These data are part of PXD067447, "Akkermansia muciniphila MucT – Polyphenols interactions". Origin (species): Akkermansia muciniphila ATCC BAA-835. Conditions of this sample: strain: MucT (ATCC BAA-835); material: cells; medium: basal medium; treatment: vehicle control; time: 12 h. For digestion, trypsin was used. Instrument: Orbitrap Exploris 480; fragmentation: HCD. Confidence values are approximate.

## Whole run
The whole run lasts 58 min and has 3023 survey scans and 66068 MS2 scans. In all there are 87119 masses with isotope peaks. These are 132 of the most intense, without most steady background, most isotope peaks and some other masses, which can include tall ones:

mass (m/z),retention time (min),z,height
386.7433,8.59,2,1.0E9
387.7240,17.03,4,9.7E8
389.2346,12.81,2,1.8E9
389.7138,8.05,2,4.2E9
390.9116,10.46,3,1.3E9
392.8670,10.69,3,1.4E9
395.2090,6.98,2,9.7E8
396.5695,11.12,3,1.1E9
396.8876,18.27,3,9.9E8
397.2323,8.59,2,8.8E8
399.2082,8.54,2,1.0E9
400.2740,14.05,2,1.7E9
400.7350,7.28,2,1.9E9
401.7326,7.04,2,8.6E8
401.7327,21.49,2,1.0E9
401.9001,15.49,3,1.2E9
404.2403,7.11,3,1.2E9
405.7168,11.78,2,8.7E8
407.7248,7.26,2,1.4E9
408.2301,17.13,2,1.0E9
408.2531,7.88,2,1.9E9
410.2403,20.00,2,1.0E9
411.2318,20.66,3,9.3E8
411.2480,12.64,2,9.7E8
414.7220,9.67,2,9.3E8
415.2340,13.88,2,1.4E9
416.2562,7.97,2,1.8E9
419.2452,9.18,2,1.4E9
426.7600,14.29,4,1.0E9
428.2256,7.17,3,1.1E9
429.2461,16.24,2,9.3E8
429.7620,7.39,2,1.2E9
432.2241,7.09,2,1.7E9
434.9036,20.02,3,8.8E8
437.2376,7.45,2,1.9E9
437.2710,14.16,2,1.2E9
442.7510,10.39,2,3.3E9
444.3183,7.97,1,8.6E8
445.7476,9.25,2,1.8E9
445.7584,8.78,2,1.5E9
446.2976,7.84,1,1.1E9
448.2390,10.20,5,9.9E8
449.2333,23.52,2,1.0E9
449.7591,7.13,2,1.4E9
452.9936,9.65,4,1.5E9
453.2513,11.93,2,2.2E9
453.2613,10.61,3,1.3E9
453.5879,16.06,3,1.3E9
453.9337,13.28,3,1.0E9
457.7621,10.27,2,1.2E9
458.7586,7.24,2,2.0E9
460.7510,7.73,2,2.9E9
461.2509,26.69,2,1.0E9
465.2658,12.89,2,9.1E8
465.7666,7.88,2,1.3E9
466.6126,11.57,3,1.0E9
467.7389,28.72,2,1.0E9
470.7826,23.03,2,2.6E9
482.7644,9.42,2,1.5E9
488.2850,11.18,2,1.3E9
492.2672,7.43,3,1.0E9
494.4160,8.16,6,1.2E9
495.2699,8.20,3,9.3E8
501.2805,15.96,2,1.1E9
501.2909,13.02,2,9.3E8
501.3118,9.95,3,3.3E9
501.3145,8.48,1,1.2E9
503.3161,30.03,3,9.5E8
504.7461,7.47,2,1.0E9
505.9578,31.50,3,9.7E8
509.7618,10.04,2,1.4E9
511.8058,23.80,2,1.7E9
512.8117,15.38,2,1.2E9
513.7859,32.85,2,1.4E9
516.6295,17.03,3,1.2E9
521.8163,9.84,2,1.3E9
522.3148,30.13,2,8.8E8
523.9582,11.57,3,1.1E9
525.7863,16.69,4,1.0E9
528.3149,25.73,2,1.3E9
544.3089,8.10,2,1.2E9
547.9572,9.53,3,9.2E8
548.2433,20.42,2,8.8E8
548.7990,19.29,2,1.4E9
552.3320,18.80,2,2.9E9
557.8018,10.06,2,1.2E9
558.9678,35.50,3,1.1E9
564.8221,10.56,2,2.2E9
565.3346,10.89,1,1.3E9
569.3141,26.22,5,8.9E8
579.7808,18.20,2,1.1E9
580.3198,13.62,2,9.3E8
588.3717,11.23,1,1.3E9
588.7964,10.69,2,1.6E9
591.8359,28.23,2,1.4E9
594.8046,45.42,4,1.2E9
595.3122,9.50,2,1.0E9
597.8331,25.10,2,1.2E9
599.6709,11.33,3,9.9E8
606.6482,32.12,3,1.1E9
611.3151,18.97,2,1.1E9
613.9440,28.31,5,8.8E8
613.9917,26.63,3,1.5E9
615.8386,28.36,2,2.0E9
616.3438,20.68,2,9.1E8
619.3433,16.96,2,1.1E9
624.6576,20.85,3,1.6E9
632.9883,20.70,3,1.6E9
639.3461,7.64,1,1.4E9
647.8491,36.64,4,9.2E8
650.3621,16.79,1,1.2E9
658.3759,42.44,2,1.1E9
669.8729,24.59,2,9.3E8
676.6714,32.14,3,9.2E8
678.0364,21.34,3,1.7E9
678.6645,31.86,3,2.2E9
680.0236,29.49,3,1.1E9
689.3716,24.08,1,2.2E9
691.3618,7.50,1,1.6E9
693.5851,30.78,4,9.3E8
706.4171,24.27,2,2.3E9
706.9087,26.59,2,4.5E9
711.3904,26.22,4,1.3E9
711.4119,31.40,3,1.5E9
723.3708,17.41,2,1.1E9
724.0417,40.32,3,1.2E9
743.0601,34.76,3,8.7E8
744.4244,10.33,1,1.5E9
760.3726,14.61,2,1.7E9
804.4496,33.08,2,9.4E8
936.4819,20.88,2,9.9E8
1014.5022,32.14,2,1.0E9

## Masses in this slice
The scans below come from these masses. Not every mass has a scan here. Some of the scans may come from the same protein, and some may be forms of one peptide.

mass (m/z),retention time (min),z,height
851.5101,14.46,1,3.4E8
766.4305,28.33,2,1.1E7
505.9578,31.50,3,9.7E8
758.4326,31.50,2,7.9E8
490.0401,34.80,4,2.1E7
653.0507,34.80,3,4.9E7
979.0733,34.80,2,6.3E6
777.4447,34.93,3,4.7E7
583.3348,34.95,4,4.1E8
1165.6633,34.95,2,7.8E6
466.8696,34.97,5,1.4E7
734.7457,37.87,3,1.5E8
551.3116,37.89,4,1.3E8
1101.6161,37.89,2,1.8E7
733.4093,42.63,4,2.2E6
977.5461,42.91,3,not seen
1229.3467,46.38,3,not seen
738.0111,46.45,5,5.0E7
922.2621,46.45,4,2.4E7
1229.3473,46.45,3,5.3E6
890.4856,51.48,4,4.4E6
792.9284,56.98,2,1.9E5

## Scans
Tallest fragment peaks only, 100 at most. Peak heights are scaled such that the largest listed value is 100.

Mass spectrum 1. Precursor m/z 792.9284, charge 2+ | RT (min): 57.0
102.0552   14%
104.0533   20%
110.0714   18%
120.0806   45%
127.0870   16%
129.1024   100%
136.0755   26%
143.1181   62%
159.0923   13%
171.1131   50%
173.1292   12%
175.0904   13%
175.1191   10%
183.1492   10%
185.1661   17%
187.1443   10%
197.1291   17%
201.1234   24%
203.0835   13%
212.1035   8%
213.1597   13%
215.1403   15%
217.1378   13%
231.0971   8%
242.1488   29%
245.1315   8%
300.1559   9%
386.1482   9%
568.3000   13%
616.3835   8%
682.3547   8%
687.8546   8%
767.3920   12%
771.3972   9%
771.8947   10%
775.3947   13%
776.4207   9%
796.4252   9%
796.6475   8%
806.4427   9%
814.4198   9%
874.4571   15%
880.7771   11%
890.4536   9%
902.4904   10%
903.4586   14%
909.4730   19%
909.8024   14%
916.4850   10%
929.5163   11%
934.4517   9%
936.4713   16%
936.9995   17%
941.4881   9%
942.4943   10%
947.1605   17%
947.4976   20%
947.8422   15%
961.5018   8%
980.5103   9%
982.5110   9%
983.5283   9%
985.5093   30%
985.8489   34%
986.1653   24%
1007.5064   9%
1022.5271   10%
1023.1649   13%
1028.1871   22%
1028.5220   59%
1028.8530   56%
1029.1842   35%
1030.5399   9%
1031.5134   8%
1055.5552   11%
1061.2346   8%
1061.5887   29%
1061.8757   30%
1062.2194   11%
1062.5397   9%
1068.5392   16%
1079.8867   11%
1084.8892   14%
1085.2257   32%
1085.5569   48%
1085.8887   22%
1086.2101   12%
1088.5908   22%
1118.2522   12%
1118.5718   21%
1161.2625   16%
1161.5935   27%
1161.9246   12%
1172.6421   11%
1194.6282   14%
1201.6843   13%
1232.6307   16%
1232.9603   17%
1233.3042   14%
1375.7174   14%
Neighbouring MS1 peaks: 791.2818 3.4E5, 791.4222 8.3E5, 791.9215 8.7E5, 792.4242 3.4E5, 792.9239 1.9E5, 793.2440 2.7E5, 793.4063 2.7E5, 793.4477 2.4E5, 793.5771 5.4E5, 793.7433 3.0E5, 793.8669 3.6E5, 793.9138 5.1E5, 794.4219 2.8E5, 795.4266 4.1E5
Explained peaks: no ion series assigned
Possible identities: unassigned

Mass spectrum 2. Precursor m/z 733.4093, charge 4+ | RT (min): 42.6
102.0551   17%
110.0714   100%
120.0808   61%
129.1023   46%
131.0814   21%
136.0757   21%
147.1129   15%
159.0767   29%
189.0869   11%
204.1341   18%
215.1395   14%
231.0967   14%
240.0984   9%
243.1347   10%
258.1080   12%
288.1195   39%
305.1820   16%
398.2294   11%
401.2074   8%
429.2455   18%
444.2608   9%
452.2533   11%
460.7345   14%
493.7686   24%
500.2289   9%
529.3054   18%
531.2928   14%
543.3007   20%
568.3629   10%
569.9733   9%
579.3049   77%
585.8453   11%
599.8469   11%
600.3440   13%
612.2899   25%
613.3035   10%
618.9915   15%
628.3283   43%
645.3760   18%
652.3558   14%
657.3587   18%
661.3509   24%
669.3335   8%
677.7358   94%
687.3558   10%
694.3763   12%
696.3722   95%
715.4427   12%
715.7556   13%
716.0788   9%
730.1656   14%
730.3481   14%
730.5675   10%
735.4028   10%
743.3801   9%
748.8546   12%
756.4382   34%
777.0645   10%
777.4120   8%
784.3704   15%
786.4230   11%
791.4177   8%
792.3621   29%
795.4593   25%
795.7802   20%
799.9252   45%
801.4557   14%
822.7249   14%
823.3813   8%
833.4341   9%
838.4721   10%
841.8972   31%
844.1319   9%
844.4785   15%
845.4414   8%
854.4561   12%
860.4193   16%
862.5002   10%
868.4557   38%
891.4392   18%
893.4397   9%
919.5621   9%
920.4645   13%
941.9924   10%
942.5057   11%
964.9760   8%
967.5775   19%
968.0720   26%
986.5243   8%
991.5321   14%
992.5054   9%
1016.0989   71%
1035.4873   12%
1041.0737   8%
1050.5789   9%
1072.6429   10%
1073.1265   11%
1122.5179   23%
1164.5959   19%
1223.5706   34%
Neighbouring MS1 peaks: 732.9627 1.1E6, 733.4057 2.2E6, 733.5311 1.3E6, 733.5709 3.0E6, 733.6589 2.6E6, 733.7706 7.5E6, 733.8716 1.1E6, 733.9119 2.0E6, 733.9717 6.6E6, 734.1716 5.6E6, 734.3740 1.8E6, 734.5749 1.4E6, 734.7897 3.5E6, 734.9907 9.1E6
Explained peaks: 585.85: y10^2 | 862.50: y14^2 | 967.58: y16^2 +PL | 645.38: y16^3 | 1016.10: y17^2 +P | 677.74: y17^3 | 1072.64: y18^2 +L | 844.13: y21^3 +EQE | 159.08: b2 +SA | 288.12: b3 +E | 401.21: b4 +L | 1050.58: b18^2 | 444.26: y4-H2O | 131.08: a2 | 102.06: imm. E | 110.07: imm. H | 120.08: imm. F | 968.07: y16^2 isotope
Possible identities:
* SAELEQELPPLHFRLPELKQLLSSR (0.90)
Protein: Lipoprotein (Amuc_0081, B2ULD7)
Probably mixed in: STVRSPKTEVIDGVEHFVVSCGITSDSHPFFTGK, charge 5, m/z 733.57; its peaks: 147.11: y1 | 189.09: b2 | 204.13: y2 | 305.18: y3 | 452.25: y4 | 531.29: b5 | 696.37: y6 | 756.44: b7 | 833.43: y7 | 920.46: y8 | 986.52: b9 | 1035.49: y9 | 1122.52: y10 | 1223.57: y11

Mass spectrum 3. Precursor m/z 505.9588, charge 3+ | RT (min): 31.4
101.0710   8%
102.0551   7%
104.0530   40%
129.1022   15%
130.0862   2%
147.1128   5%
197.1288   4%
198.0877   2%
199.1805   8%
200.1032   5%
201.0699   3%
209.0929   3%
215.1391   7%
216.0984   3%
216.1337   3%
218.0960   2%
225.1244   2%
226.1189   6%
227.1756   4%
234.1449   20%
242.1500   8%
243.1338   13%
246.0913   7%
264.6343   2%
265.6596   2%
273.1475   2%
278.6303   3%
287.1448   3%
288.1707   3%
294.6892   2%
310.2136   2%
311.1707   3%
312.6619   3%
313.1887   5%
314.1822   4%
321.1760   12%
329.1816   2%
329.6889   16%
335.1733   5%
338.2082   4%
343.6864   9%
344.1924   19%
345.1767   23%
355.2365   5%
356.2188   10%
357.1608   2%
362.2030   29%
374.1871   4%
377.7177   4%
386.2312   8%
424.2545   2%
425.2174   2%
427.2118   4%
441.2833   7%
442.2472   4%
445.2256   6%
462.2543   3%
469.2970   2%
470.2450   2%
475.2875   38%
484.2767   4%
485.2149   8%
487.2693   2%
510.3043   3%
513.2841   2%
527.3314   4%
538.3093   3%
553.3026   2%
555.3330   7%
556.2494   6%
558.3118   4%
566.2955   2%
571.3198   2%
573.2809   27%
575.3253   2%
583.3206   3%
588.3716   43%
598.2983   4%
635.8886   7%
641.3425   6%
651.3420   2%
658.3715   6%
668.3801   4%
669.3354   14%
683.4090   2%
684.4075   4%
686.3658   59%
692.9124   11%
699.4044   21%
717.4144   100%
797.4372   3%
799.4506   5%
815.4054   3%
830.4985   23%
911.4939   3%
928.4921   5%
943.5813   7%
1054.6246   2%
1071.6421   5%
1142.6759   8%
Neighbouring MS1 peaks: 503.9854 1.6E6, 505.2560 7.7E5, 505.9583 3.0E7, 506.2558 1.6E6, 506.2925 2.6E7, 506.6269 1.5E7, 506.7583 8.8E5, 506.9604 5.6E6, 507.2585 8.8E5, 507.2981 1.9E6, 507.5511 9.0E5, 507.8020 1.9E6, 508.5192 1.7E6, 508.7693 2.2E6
Explained peaks: 147.11: y1 +K | 234.14: y2 +S | 362.20: y3 +Q | 475.29: y4 +I | 588.37: y5 +L | 294.69: y5^2 | 717.41: y6 +E | 830.50: y7 +I | 943.58: y8 +L | 1071.64: y9 +Q | 1142.68: y10 +A | 635.89: y11^2 +K | 692.91: y12^2 +N | 246.09: b2 +MN | 374.19: b3 +K | 445.23: b4 +A | 573.28: b5 +Q | 287.14: b5^2 | 686.37: b6 +L | 343.69: b6^2 | 799.45: b7 +I | 928.49: b8 +E | 129.10: y1-H2O | 130.09: y1-NH3 | 216.13: y2-H2O | 344.19: y3-H2O | 345.18: y3-NH3 | 699.40: y6-H2O | 357.16: b3-NH3 | 427.21: b4-H2O | 556.25: b5-NH3 | 278.63: b5-NH3^2 | 669.34: b6-NH3 | 335.17: b6-NH3^2 | 218.10: a2 | 658.37: a6 | 198.09: internal QS-H2O | 199.18: internal LI-CO | 200.10: internal AQ | 215.14: internal IE-CO | 216.10: internal QS | 225.12: internal IE-H2O | 227.18: internal LI | 242.15: internal QL | 243.13: internal IE | 311.17: internal IQS-H2O | 313.19: internal AQL | 314.18: internal NKA | 329.18: internal IQS | 338.21: internal LIE-H2O | 355.24: internal QLI | 356.22: internal LIE | 441.28: internal KAQL | 484.28: internal QLIE | 101.07: imm. Q | 102.06: imm. E | 104.05: imm. M
Possible identities:
* MNKAQLIELIQSK (0.99)
Protein: Histone family protein DNA-binding protein (Amuc_1896, B2UNJ4)

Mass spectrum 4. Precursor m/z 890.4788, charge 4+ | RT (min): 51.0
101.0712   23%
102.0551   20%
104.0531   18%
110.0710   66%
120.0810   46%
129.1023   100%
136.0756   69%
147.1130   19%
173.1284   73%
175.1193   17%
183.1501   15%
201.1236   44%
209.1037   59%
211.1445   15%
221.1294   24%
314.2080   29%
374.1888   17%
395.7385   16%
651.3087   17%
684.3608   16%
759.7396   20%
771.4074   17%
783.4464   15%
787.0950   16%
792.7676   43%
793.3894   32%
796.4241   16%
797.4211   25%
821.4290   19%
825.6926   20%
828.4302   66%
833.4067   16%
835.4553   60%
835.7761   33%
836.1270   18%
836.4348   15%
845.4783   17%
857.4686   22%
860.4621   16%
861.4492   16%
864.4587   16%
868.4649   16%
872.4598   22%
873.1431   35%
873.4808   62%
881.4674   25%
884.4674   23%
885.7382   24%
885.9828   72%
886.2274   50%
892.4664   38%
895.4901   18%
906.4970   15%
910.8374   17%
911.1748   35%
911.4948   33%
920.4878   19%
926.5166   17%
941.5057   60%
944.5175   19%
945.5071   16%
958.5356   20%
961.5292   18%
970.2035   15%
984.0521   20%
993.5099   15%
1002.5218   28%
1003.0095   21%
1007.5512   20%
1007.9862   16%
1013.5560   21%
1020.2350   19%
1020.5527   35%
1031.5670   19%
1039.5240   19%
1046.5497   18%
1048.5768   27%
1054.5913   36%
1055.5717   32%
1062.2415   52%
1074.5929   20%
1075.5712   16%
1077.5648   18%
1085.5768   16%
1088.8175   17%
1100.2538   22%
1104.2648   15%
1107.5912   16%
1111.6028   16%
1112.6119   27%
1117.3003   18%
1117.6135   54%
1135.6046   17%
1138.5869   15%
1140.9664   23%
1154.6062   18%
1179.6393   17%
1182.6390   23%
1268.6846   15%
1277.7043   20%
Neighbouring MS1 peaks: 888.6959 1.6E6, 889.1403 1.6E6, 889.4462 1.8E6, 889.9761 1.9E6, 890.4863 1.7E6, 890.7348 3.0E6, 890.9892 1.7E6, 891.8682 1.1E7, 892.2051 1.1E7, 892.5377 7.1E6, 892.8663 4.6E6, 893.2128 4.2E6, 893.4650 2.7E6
Explained peaks: 147.11: y1 +K | 771.41: y7 | 828.43: y8 +G | 941.51: y9 +I | 1054.59: y10 +I | 1182.64: y11 +Q | 984.05: y19^2 | 1048.58: y20^2 +E | 1112.61: y21^2 +K | 1007.55: y29^3 | 1140.97: y33^3 | 209.10: b2 +HA | 651.31: b6 | 793.39: b8 +AA | 892.47: b9 +V | 796.42: b15^2 | 1003.01: b19^2 | 1046.55: b20^2 +S | 759.74: b22^3 +GK | 792.77: b23^3 +V | 835.46: b24^3 +Q | 873.14: b25^3 +I | 910.84: b26^3 +I | 1031.57: b30^3 | 1104.26: b32^3 +FA | 129.10: y1-H2O | 1268.68: y24-NH3^2 | 1179.64: b23-H2O^2 | 864.46: a9 | 885.74: prec-H2O^4 | 885.98: prec-NH3^4 | 101.07: imm. Q | 102.06: imm. E | 110.07: imm. H | 120.08: imm. F | 873.48: b25^3 isotope | 886.23: prec-NH3^4 isotope | 911.17: b26^3 isotope
Possible identities:
* HAEEALAAVLESIKEGVQESGKVQIIGFGTFATK at M+1 (0.99)
Protein: a variant or close relative of Histone family protein DNA-binding protein (Amuc_1896, B2UNJ4)

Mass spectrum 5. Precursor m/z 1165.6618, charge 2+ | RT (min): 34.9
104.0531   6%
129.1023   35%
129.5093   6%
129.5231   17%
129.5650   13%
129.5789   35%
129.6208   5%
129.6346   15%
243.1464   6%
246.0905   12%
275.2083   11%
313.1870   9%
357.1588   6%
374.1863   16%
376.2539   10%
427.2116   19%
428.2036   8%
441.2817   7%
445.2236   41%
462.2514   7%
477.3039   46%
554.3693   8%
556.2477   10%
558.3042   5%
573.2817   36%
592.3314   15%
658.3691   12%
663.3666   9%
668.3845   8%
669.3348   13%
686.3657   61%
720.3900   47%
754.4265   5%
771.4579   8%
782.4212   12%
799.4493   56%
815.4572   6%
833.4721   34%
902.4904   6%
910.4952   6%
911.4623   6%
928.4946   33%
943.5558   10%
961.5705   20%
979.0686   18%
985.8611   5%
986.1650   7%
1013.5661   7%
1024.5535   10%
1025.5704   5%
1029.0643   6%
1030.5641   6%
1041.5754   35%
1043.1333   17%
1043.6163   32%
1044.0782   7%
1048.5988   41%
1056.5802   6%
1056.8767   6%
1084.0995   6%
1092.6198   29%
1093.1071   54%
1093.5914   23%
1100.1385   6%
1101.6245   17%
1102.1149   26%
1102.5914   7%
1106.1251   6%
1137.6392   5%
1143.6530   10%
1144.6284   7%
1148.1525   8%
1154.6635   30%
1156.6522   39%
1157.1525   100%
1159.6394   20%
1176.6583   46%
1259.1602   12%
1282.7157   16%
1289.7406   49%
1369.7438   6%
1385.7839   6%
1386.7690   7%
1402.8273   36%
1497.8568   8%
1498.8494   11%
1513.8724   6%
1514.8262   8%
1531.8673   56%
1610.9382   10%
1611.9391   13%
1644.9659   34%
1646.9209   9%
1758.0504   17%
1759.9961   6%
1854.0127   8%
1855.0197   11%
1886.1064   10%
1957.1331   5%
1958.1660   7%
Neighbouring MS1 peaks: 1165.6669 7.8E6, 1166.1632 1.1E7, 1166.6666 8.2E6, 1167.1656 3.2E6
Compared with scan 3, this peptide measures about 814.45 Da heavier. The peaks in common include scan 3's b2, b3, b4, b5, b6, b7 and b8. Moved by the same mass: scan 3's y1 to 961.57 (y9 here), y2 to 1048.60 (y10 here), y3 to 1176.66 (y11 here), y4 to 1289.74 (y12 here), y5 to 1402.83 (y13 here).
Explained peaks: 275.21: y2 +KK | 376.25: y3 +T | 477.30: y4 +T | 592.33: y5 +D | 663.37: y6 +A | 720.39: y7 +G | 833.47: y8 +L | 961.57: y9 +K | 1048.60: y10 +S | 1176.66: y11 +Q | 1289.74: y12 +I | 1402.83: y13 +L | 1531.87: y14 +E | 1644.97: y15 +I | 1758.05: y16 +L | 1886.11: y17 +Q | 943.56: y17^2 | 1957.13: y18 +A | 979.07: y18^2 | 1100.14: y20^2 +NK | 246.09: b2 +MN | 374.19: b3 +K | 445.22: b4 +A | 573.28: b5 +Q | 686.37: b6 +L | 799.45: b7 +I | 928.49: b8 +E | 1041.58: b9 +L | 1154.66: b10 +I | 1282.72: b11 +Q | 1369.74: b12 +S | 1497.86: b13 +K | 1610.94: b14 +L | 1854.01: b17 +GAD | 1092.62: b20^2 +TTK | 129.10: y1-H2O | 815.46: y8-H2O | 1159.64: y11-NH3 | 1513.87: y14-H2O | 357.16: b3-NH3 | 427.21: b4-H2O | 669.33: b6-NH3 | 782.42: b7-NH3 | 911.46: b8-NH3 | 1024.55: b9-NH3 | 1137.64: b10-NH3 | 1084.10: b20-NH3^2 | 658.37: a6 | 771.46: a7 | 1156.65: prec-H2O^2 | 1157.15: prec-NH3^2 | 243.15: internal NK | 313.19: internal AQL | 441.28: internal KAQL | 104.05: imm. M | 1498.85: b13 isotope | 1611.94: b14 isotope | 1855.02: b17 isotope
Possible identities:
* MNKAQLIELIQSKLGADTTKK (0.99)
Protein: Histone family protein DNA-binding protein (Amuc_1896, B2UNJ4)

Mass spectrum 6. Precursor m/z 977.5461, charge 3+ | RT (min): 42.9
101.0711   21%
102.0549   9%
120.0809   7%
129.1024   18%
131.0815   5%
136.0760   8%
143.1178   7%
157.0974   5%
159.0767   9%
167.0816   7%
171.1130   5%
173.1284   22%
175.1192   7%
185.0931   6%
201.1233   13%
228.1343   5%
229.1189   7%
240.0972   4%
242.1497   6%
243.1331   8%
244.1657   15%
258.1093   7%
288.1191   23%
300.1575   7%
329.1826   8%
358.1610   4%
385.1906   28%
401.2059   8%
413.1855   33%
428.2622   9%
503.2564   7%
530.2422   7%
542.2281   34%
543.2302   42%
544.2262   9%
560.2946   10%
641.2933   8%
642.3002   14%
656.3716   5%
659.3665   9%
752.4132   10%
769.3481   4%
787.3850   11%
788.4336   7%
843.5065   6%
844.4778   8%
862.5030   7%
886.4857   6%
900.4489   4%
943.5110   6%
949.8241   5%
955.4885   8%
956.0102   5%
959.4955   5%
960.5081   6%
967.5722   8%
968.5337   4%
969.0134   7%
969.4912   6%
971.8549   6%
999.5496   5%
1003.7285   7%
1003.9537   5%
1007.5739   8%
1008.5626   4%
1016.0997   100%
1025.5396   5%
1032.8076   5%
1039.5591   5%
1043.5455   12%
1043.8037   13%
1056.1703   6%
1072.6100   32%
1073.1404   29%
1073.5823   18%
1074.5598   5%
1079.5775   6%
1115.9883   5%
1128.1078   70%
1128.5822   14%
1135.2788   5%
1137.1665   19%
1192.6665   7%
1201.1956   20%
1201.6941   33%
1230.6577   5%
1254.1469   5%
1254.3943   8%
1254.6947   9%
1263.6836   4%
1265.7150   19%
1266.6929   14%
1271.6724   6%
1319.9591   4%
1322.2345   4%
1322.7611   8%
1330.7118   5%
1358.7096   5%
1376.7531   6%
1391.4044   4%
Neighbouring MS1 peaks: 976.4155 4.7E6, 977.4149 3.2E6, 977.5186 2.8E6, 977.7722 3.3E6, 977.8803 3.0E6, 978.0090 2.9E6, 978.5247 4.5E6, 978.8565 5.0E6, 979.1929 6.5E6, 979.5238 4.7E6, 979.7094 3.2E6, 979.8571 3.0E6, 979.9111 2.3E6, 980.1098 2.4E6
The same neutral mass as scan 2, at another charge and at about the same time. Shared peaks include that scan's b2, b3, b4, y14^2, y16^2 and y17^2.
Explained peaks: 175.12: y1 +R | 862.50: y14^2 | 967.57: y16^2 +PL | 1016.10: y17^2 +P | 1137.17: y19^2 +EL | 1201.20: y20^2 +Q | 1265.72: y21^2 +E | 159.08: b2 +SA | 288.12: b3 +E | 401.21: b4 +L | 530.24: b5 +E | 1192.67: y20-NH3^2 | 131.08: a2 | 101.07: imm. Q | 102.05: imm. E | 120.08: imm. F | 1201.69: y20^2 isotope
Possible identities:
* SAELEQELPPLHFRLPELKQLLSSR (0.90)
Protein: Lipoprotein (Amuc_0081, B2ULD7)

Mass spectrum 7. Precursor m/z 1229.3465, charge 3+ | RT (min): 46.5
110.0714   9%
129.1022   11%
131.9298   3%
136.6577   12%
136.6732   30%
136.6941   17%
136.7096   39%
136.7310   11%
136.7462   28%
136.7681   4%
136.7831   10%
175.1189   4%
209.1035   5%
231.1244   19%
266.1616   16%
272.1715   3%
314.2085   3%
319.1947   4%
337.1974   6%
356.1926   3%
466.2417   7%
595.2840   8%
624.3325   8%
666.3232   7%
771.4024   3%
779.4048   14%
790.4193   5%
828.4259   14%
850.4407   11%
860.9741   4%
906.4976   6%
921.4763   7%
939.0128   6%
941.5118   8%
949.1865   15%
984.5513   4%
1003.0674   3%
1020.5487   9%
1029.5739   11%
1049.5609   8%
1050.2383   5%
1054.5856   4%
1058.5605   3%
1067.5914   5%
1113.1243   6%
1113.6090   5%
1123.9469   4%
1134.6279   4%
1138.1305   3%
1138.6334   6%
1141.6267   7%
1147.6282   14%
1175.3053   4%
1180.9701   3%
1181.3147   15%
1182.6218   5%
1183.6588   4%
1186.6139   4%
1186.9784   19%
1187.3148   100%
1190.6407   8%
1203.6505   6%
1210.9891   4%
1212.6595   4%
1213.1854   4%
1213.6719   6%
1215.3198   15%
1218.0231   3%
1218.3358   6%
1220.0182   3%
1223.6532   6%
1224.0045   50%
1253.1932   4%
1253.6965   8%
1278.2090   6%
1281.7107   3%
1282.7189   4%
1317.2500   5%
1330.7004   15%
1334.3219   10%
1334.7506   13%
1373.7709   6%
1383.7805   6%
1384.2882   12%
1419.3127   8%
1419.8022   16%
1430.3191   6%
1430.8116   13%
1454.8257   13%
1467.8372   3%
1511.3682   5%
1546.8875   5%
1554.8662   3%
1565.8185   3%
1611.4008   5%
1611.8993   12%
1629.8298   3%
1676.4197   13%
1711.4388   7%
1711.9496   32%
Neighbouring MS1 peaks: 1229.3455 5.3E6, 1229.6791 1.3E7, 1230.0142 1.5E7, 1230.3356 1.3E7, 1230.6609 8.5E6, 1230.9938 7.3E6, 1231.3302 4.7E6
Explained peaks: 319.19: y3 +ATK | 624.33: y6 +GTF | 771.40: y7 +F | 828.43: y8 +G | 941.51: y9 +I | 1054.59: y10 +I | 1281.71: y12 +VQ | 1212.66: y23^2 | 266.16: b2 +KH | 337.20: b3 +A | 466.24: b4 +E | 595.28: b5 +E | 666.32: b6 +A | 779.40: b7 +L | 850.44: b8 +A | 921.48: b9 +A | 1020.55: b10 +V | 129.10: y1-H2O | 1203.65: y23-H2O^2 | 1058.56: b20-NH3^2 | 1223.65: prec-NH3^3 | 110.07: imm. H | 1282.72: y12 isotope
Possible identities:
* KHAEEALAAVLESIKEGVQESGKVQIIGFGTFATK (0.90)
Protein: a variant or close relative of Histone family protein DNA-binding protein (Amuc_1896, B2UNJ4)

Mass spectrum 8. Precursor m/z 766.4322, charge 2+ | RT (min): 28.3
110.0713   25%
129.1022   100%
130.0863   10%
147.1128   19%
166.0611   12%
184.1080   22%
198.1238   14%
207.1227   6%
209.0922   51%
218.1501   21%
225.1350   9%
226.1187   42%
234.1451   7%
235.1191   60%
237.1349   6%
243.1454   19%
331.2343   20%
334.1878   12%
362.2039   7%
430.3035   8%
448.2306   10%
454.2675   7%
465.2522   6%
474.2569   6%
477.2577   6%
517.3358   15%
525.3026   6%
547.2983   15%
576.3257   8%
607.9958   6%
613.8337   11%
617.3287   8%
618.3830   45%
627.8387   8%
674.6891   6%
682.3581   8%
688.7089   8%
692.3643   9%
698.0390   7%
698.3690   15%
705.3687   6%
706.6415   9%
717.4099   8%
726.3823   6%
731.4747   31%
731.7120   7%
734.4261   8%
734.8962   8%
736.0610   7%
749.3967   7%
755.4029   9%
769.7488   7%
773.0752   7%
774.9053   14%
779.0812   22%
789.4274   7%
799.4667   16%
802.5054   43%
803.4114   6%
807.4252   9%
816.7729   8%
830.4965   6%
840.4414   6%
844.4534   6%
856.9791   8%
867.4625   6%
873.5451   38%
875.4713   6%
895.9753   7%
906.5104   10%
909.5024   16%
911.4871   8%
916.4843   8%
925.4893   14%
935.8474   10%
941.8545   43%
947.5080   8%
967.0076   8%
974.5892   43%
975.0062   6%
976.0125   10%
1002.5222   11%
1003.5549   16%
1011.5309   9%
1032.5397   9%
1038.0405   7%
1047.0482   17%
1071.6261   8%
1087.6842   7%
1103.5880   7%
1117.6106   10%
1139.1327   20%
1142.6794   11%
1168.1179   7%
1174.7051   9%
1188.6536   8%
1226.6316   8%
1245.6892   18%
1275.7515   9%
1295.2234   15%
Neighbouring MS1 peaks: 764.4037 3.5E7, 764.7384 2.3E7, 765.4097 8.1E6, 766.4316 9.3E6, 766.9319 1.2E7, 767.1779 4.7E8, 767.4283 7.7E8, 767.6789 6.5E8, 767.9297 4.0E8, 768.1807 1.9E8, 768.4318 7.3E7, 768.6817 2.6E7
Compared with scan 3, this peptide measures about 16.00 Da heavier. Shared peaks include scan 3's y1, y2, y3, y6, y7 and y10.
Explained peaks: 147.11: y1 +K | 234.15: y2 +S | 362.20: y3 +Q | 717.41: y6 +ELI | 830.50: y7 +I | 1142.68: y10 +AQL | 129.10: y1-H2O | 130.09: y1-NH3 | 734.43: prec-CH4SO^2
Possible identities:
* M[+15.9949]NKAQLIELIQSK (0.90)
Protein: Histone family protein DNA-binding protein (Amuc_1896, B2UNJ4)
Probably mixed in: NKPHVNVGTIGHVDHGKTSLTAAITSVLAK, charge 4, m/z 767.18; its peaks: 218.15: y2 | 243.15: b2 | 331.23: y3 | 430.30: y4 | 477.26: b4 | 517.34: y5 | 576.33: b5 | 618.38: y6 | 802.51: y8 | 873.55: y9 | 947.51: b9 | 974.59: y10 | 1117.61: b11 | 1174.71: y12 | 1275.75: y13

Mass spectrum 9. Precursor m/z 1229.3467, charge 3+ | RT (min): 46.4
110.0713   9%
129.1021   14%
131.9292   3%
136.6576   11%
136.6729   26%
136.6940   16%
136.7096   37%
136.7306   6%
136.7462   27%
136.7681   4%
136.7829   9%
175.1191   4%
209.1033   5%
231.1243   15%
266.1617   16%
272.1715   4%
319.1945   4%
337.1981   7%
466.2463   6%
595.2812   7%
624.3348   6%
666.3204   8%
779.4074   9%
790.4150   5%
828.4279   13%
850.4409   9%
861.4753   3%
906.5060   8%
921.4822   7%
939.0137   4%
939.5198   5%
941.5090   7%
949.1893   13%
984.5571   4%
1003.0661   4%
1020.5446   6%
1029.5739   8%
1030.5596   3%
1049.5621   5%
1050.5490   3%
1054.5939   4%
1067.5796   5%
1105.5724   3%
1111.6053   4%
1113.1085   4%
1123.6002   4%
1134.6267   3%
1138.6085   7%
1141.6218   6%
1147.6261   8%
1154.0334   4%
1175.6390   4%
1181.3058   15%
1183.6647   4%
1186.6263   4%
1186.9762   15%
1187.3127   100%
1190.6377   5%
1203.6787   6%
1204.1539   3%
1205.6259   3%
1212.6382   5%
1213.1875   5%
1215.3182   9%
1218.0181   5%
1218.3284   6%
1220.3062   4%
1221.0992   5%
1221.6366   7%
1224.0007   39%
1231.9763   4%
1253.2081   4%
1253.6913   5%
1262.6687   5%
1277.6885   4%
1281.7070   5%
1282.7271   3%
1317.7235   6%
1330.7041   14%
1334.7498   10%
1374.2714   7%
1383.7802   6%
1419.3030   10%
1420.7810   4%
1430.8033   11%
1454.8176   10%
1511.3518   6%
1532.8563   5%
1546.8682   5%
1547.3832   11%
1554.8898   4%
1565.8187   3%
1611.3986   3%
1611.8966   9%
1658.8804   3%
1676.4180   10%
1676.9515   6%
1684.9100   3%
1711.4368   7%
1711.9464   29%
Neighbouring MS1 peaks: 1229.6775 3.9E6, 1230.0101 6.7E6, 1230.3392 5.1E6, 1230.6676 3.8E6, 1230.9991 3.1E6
Same precursor as scan 7 and at about the same time. Shared peaks include scan 7's b10, y3, y6, y8, y9, y10, y12 and y23^2.
Explained peaks: 319.19: y3 +ATK | 624.33: y6 +GTF | 828.43: y8 +GF | 941.51: y9 +I | 1054.59: y10 +I | 1281.71: y12 +VQ | 1212.64: y23^2 | 1186.63: y34^3 | 266.16: b2 +KH | 337.20: b3 +A | 466.25: b4 +E | 595.28: b5 +E | 666.32: b6 +A | 779.41: b7 +L | 850.44: b8 +A | 921.48: b9 +A | 1020.54: b10 +V | 1262.67: b12 +LE | 129.10: y1-H2O | 1203.68: y23-H2O^2 | 1204.15: y23-NH3^2 | 1374.27: y26-H2O^2 | 1420.78: b27-H2O^2 | 1711.44: b33-NH3^2 | 110.07: imm. H
Possible identities:
* KHAEEALAAVLESIKEGVQESGKVQIIGFGTFATK (0.90)
Protein: a variant or close relative of Histone family protein DNA-binding protein (Amuc_1896, B2UNJ4)

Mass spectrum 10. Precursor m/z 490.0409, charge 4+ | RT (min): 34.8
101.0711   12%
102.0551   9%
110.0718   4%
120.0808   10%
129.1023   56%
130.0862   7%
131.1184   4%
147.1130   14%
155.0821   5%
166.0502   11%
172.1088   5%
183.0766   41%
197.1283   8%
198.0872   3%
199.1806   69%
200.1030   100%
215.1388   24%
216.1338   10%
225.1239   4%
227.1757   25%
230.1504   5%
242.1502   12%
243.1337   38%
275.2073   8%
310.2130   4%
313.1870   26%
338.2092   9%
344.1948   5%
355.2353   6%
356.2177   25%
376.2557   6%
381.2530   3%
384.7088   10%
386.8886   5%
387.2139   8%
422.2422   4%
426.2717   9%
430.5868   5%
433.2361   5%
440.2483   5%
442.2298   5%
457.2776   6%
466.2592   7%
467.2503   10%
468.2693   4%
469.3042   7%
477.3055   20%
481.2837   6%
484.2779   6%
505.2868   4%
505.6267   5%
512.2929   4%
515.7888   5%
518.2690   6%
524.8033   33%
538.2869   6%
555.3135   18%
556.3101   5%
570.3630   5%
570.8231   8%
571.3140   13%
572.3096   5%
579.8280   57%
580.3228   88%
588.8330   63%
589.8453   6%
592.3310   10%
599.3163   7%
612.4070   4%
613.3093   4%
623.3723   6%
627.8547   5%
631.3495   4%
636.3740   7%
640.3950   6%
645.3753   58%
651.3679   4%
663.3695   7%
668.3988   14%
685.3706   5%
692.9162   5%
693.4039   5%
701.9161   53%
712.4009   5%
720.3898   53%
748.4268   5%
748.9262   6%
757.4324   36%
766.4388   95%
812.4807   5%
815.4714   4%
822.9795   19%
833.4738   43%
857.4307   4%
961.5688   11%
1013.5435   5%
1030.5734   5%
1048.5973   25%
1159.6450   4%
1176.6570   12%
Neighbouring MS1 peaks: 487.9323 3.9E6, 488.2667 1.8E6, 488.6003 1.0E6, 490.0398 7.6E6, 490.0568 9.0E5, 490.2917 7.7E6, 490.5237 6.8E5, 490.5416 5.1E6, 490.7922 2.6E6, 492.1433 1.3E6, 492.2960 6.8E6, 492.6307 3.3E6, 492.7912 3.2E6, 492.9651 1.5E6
Relative to scan 5, the neutral mass is about 373.17 Da lighter. The peaks in common include scan 5's y4, y5, y6, y7, y8, y9, y10 and y11. Shifted by that mass: that scan's b5 to 200.10 (b2 here), b6 to 313.19 (b3 here), b7 to 426.27 (b4 here), b8 to 555.31 (b5 here), b9 to 668.40 (b6 here).
Explained peaks: 147.11: y1 +K | 275.21: y2 +K | 376.26: y3 +T | 477.31: y4 +T | 592.33: y5 +D | 663.37: y6 +A | 720.39: y7 +G | 833.47: y8 +L | 961.57: y9 +K | 481.28: y9^2 | 1048.60: y10 +S | 524.80: y10^2 | 1176.66: y11 +Q | 588.83: y11^2 | 645.38: y12^2 +I | 430.59: y12^3 | 701.92: y13^2 +L | 766.44: y14^2 +E | 822.98: y15^2 +I | 200.10: b2 +AQ | 313.19: b3 +L | 426.27: b4 +I | 555.31: b5 +E | 668.40: b6 +L | 129.10: y1-H2O | 130.09: y1-NH3 | 230.15: y4-H2O^2 | 579.83: y11-H2O^2 | 580.32: y11-NH3^2 | 636.37: y12-H2O^2 | 692.92: y13-H2O^2 | 693.40: y13-NH3^2 | 757.43: y14-H2O^2 | 183.08: b2-NH3 | 538.29: b5-NH3 | 651.37: b6-NH3 | 172.11: a2 | 199.18: internal LI-CO | 215.14: internal IE-CO | 216.13: internal SK | 225.12: internal IE-H2O | 227.18: internal LI | 242.15: internal QL | 243.13: internal IE | 338.21: internal LIE-H2O | 344.19: internal QSK | 355.24: internal QLI | 356.22: internal LIE | 457.28: internal IQSK | 469.30: internal LIEL | 484.28: internal QLIE | 101.07: imm. Q | 102.06: imm. E
Possible identities:
* AQLIELIQSKLGADTTKK (0.99)
Protein: Histone family protein DNA-binding protein (Amuc_1896, B2UNJ4)

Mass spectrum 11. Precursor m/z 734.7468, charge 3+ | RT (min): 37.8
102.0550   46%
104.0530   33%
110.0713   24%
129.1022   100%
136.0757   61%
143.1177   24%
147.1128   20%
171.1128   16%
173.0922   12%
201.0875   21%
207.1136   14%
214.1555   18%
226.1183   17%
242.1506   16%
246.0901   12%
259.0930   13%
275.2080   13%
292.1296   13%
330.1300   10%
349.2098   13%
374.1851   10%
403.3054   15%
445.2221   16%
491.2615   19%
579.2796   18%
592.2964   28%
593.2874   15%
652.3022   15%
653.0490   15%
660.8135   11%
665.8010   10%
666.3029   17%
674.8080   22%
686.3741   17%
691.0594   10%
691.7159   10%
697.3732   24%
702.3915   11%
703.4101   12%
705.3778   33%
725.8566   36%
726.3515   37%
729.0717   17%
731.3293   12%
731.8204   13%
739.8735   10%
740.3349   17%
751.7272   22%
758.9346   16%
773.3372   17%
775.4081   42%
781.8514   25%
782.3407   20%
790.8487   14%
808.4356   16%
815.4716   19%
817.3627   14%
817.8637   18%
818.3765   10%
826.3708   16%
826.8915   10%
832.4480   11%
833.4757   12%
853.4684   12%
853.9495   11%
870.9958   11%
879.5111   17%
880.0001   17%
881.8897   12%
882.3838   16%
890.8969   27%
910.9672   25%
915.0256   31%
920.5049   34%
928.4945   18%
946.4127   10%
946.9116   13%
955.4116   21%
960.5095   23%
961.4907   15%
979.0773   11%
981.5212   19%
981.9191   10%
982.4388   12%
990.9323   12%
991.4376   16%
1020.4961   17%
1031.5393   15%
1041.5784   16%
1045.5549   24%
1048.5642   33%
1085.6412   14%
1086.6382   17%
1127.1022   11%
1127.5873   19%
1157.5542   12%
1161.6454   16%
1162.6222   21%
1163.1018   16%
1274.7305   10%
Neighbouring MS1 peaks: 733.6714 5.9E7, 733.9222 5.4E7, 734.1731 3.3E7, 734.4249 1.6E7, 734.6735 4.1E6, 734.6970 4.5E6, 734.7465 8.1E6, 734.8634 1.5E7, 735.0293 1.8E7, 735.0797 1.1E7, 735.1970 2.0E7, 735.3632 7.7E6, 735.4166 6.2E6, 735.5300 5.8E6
Against scan 5, the neutral mass is about 128.09 Da lighter. Recurring here: that scan's b2, b3, b4, b6, b8 and b9. Shifted by that mass: that scan's y2 to 147.11 (y1 here), y4 to 349.21 (y3 here), y7 to 592.30 (y6 here), y8 to 705.38 (y7 here), y9 to 833.48 (y8 here).
Explained peaks: 147.11: y1 +K | 349.21: y3 +TT | 592.30: y6 +GAD | 705.38: y7 +L | 833.48: y8 +K | 920.50: y9 +S | 1048.56: y10 +Q | 1161.65: y11 +I | 1274.73: y12 +L | 702.39: y13^2 +E | 758.93: y14^2 +I | 815.47: y15^2 +L | 879.51: y16^2 +Q | 915.03: y17^2 +A | 979.08: y18^2 +K | 653.05: y18^3 | 691.06: y19^3 +N | 246.09: b2 +MN | 374.19: b3 +K | 445.22: b4 +A | 686.37: b6 +QL | 928.49: b8 +IE | 1041.58: b9 +L | 129.10: y1-H2O | 1031.54: y10-NH3 | 871.00: y16-NH3^2 | 729.07: prec-NH3^3 | 242.15: internal LGA | 102.06: imm. E | 104.05: imm. M
Possible identities:
* MNKAQLIELIQSKLGADTTK (0.99)
Protein: Histone family protein DNA-binding protein (Amuc_1896, B2UNJ4)

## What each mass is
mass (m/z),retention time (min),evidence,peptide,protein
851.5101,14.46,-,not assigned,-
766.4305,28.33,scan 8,M[+15.9949]NKAQLIELIQSK,Histone family protein DNA-binding protein (B2UNJ4)
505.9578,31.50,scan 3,MNKAQLIELIQSK,Histone family protein DNA-binding protein (B2UNJ4)
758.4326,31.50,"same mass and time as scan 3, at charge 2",MNKAQLIELIQSK,Histone family protein DNA-binding protein (B2UNJ4)
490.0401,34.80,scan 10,AQLIELIQSKLGADTTKK,Histone family protein DNA-binding protein (B2UNJ4)
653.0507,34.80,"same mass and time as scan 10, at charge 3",AQLIELIQSKLGADTTKK,Histone family protein DNA-binding protein (B2UNJ4)
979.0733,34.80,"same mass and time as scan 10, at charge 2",AQLIELIQSKLGADTTKK,Histone family protein DNA-binding protein (B2UNJ4)
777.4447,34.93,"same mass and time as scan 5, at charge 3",MNKAQLIELIQSKLGADTTKK,Histone family protein DNA-binding protein (B2UNJ4)
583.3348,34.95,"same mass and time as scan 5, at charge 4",MNKAQLIELIQSKLGADTTKK,Histone family protein DNA-binding protein (B2UNJ4)
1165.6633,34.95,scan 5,MNKAQLIELIQSKLGADTTKK,Histone family protein DNA-binding protein (B2UNJ4)
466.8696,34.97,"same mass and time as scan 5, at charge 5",MNKAQLIELIQSKLGADTTKK,Histone family protein DNA-binding protein (B2UNJ4)
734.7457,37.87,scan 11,MNKAQLIELIQSKLGADTTK,Histone family protein DNA-binding protein (B2UNJ4)
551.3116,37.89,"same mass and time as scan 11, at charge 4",MNKAQLIELIQSKLGADTTK,Histone family protein DNA-binding protein (B2UNJ4)
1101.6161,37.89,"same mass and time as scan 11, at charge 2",MNKAQLIELIQSKLGADTTK,Histone family protein DNA-binding protein (B2UNJ4)
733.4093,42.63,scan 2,SAELEQELPPLHFRLPELKQLLSSR,Lipoprotein (B2ULD7)
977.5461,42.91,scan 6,SAELEQELPPLHFRLPELKQLLSSR,Lipoprotein (B2ULD7)
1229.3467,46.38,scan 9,KHAEEALAAVLESIKEGVQESGKVQIIGFGTFATK,a variant or close relative of Histone family protein DNA-binding protein (B2UNJ4)
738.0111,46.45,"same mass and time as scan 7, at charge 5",KHAEEALAAVLESIKEGVQESGKVQIIGFGTFATK,a variant or close relative of Histone family protein DNA-binding protein (B2UNJ4)
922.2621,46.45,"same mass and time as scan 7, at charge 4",KHAEEALAAVLESIKEGVQESGKVQIIGFGTFATK,a variant or close relative of Histone family protein DNA-binding protein (B2UNJ4)
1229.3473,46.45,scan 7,KHAEEALAAVLESIKEGVQESGKVQIIGFGTFATK,a variant or close relative of Histone family protein DNA-binding protein (B2UNJ4)
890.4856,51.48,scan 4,HAEEALAAVLESIKEGVQESGKVQIIGFGTFATK at M+1,a variant or close relative of Histone family protein DNA-binding protein (B2UNJ4)
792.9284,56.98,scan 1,not assigned,-

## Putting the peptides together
- Scans 3, 4, 5, 7, 8, 9, 10 and 11: 6 peptides of Histone family protein DNA-binding protein (Amuc_1896, B2UNJ4) or of its close relatives.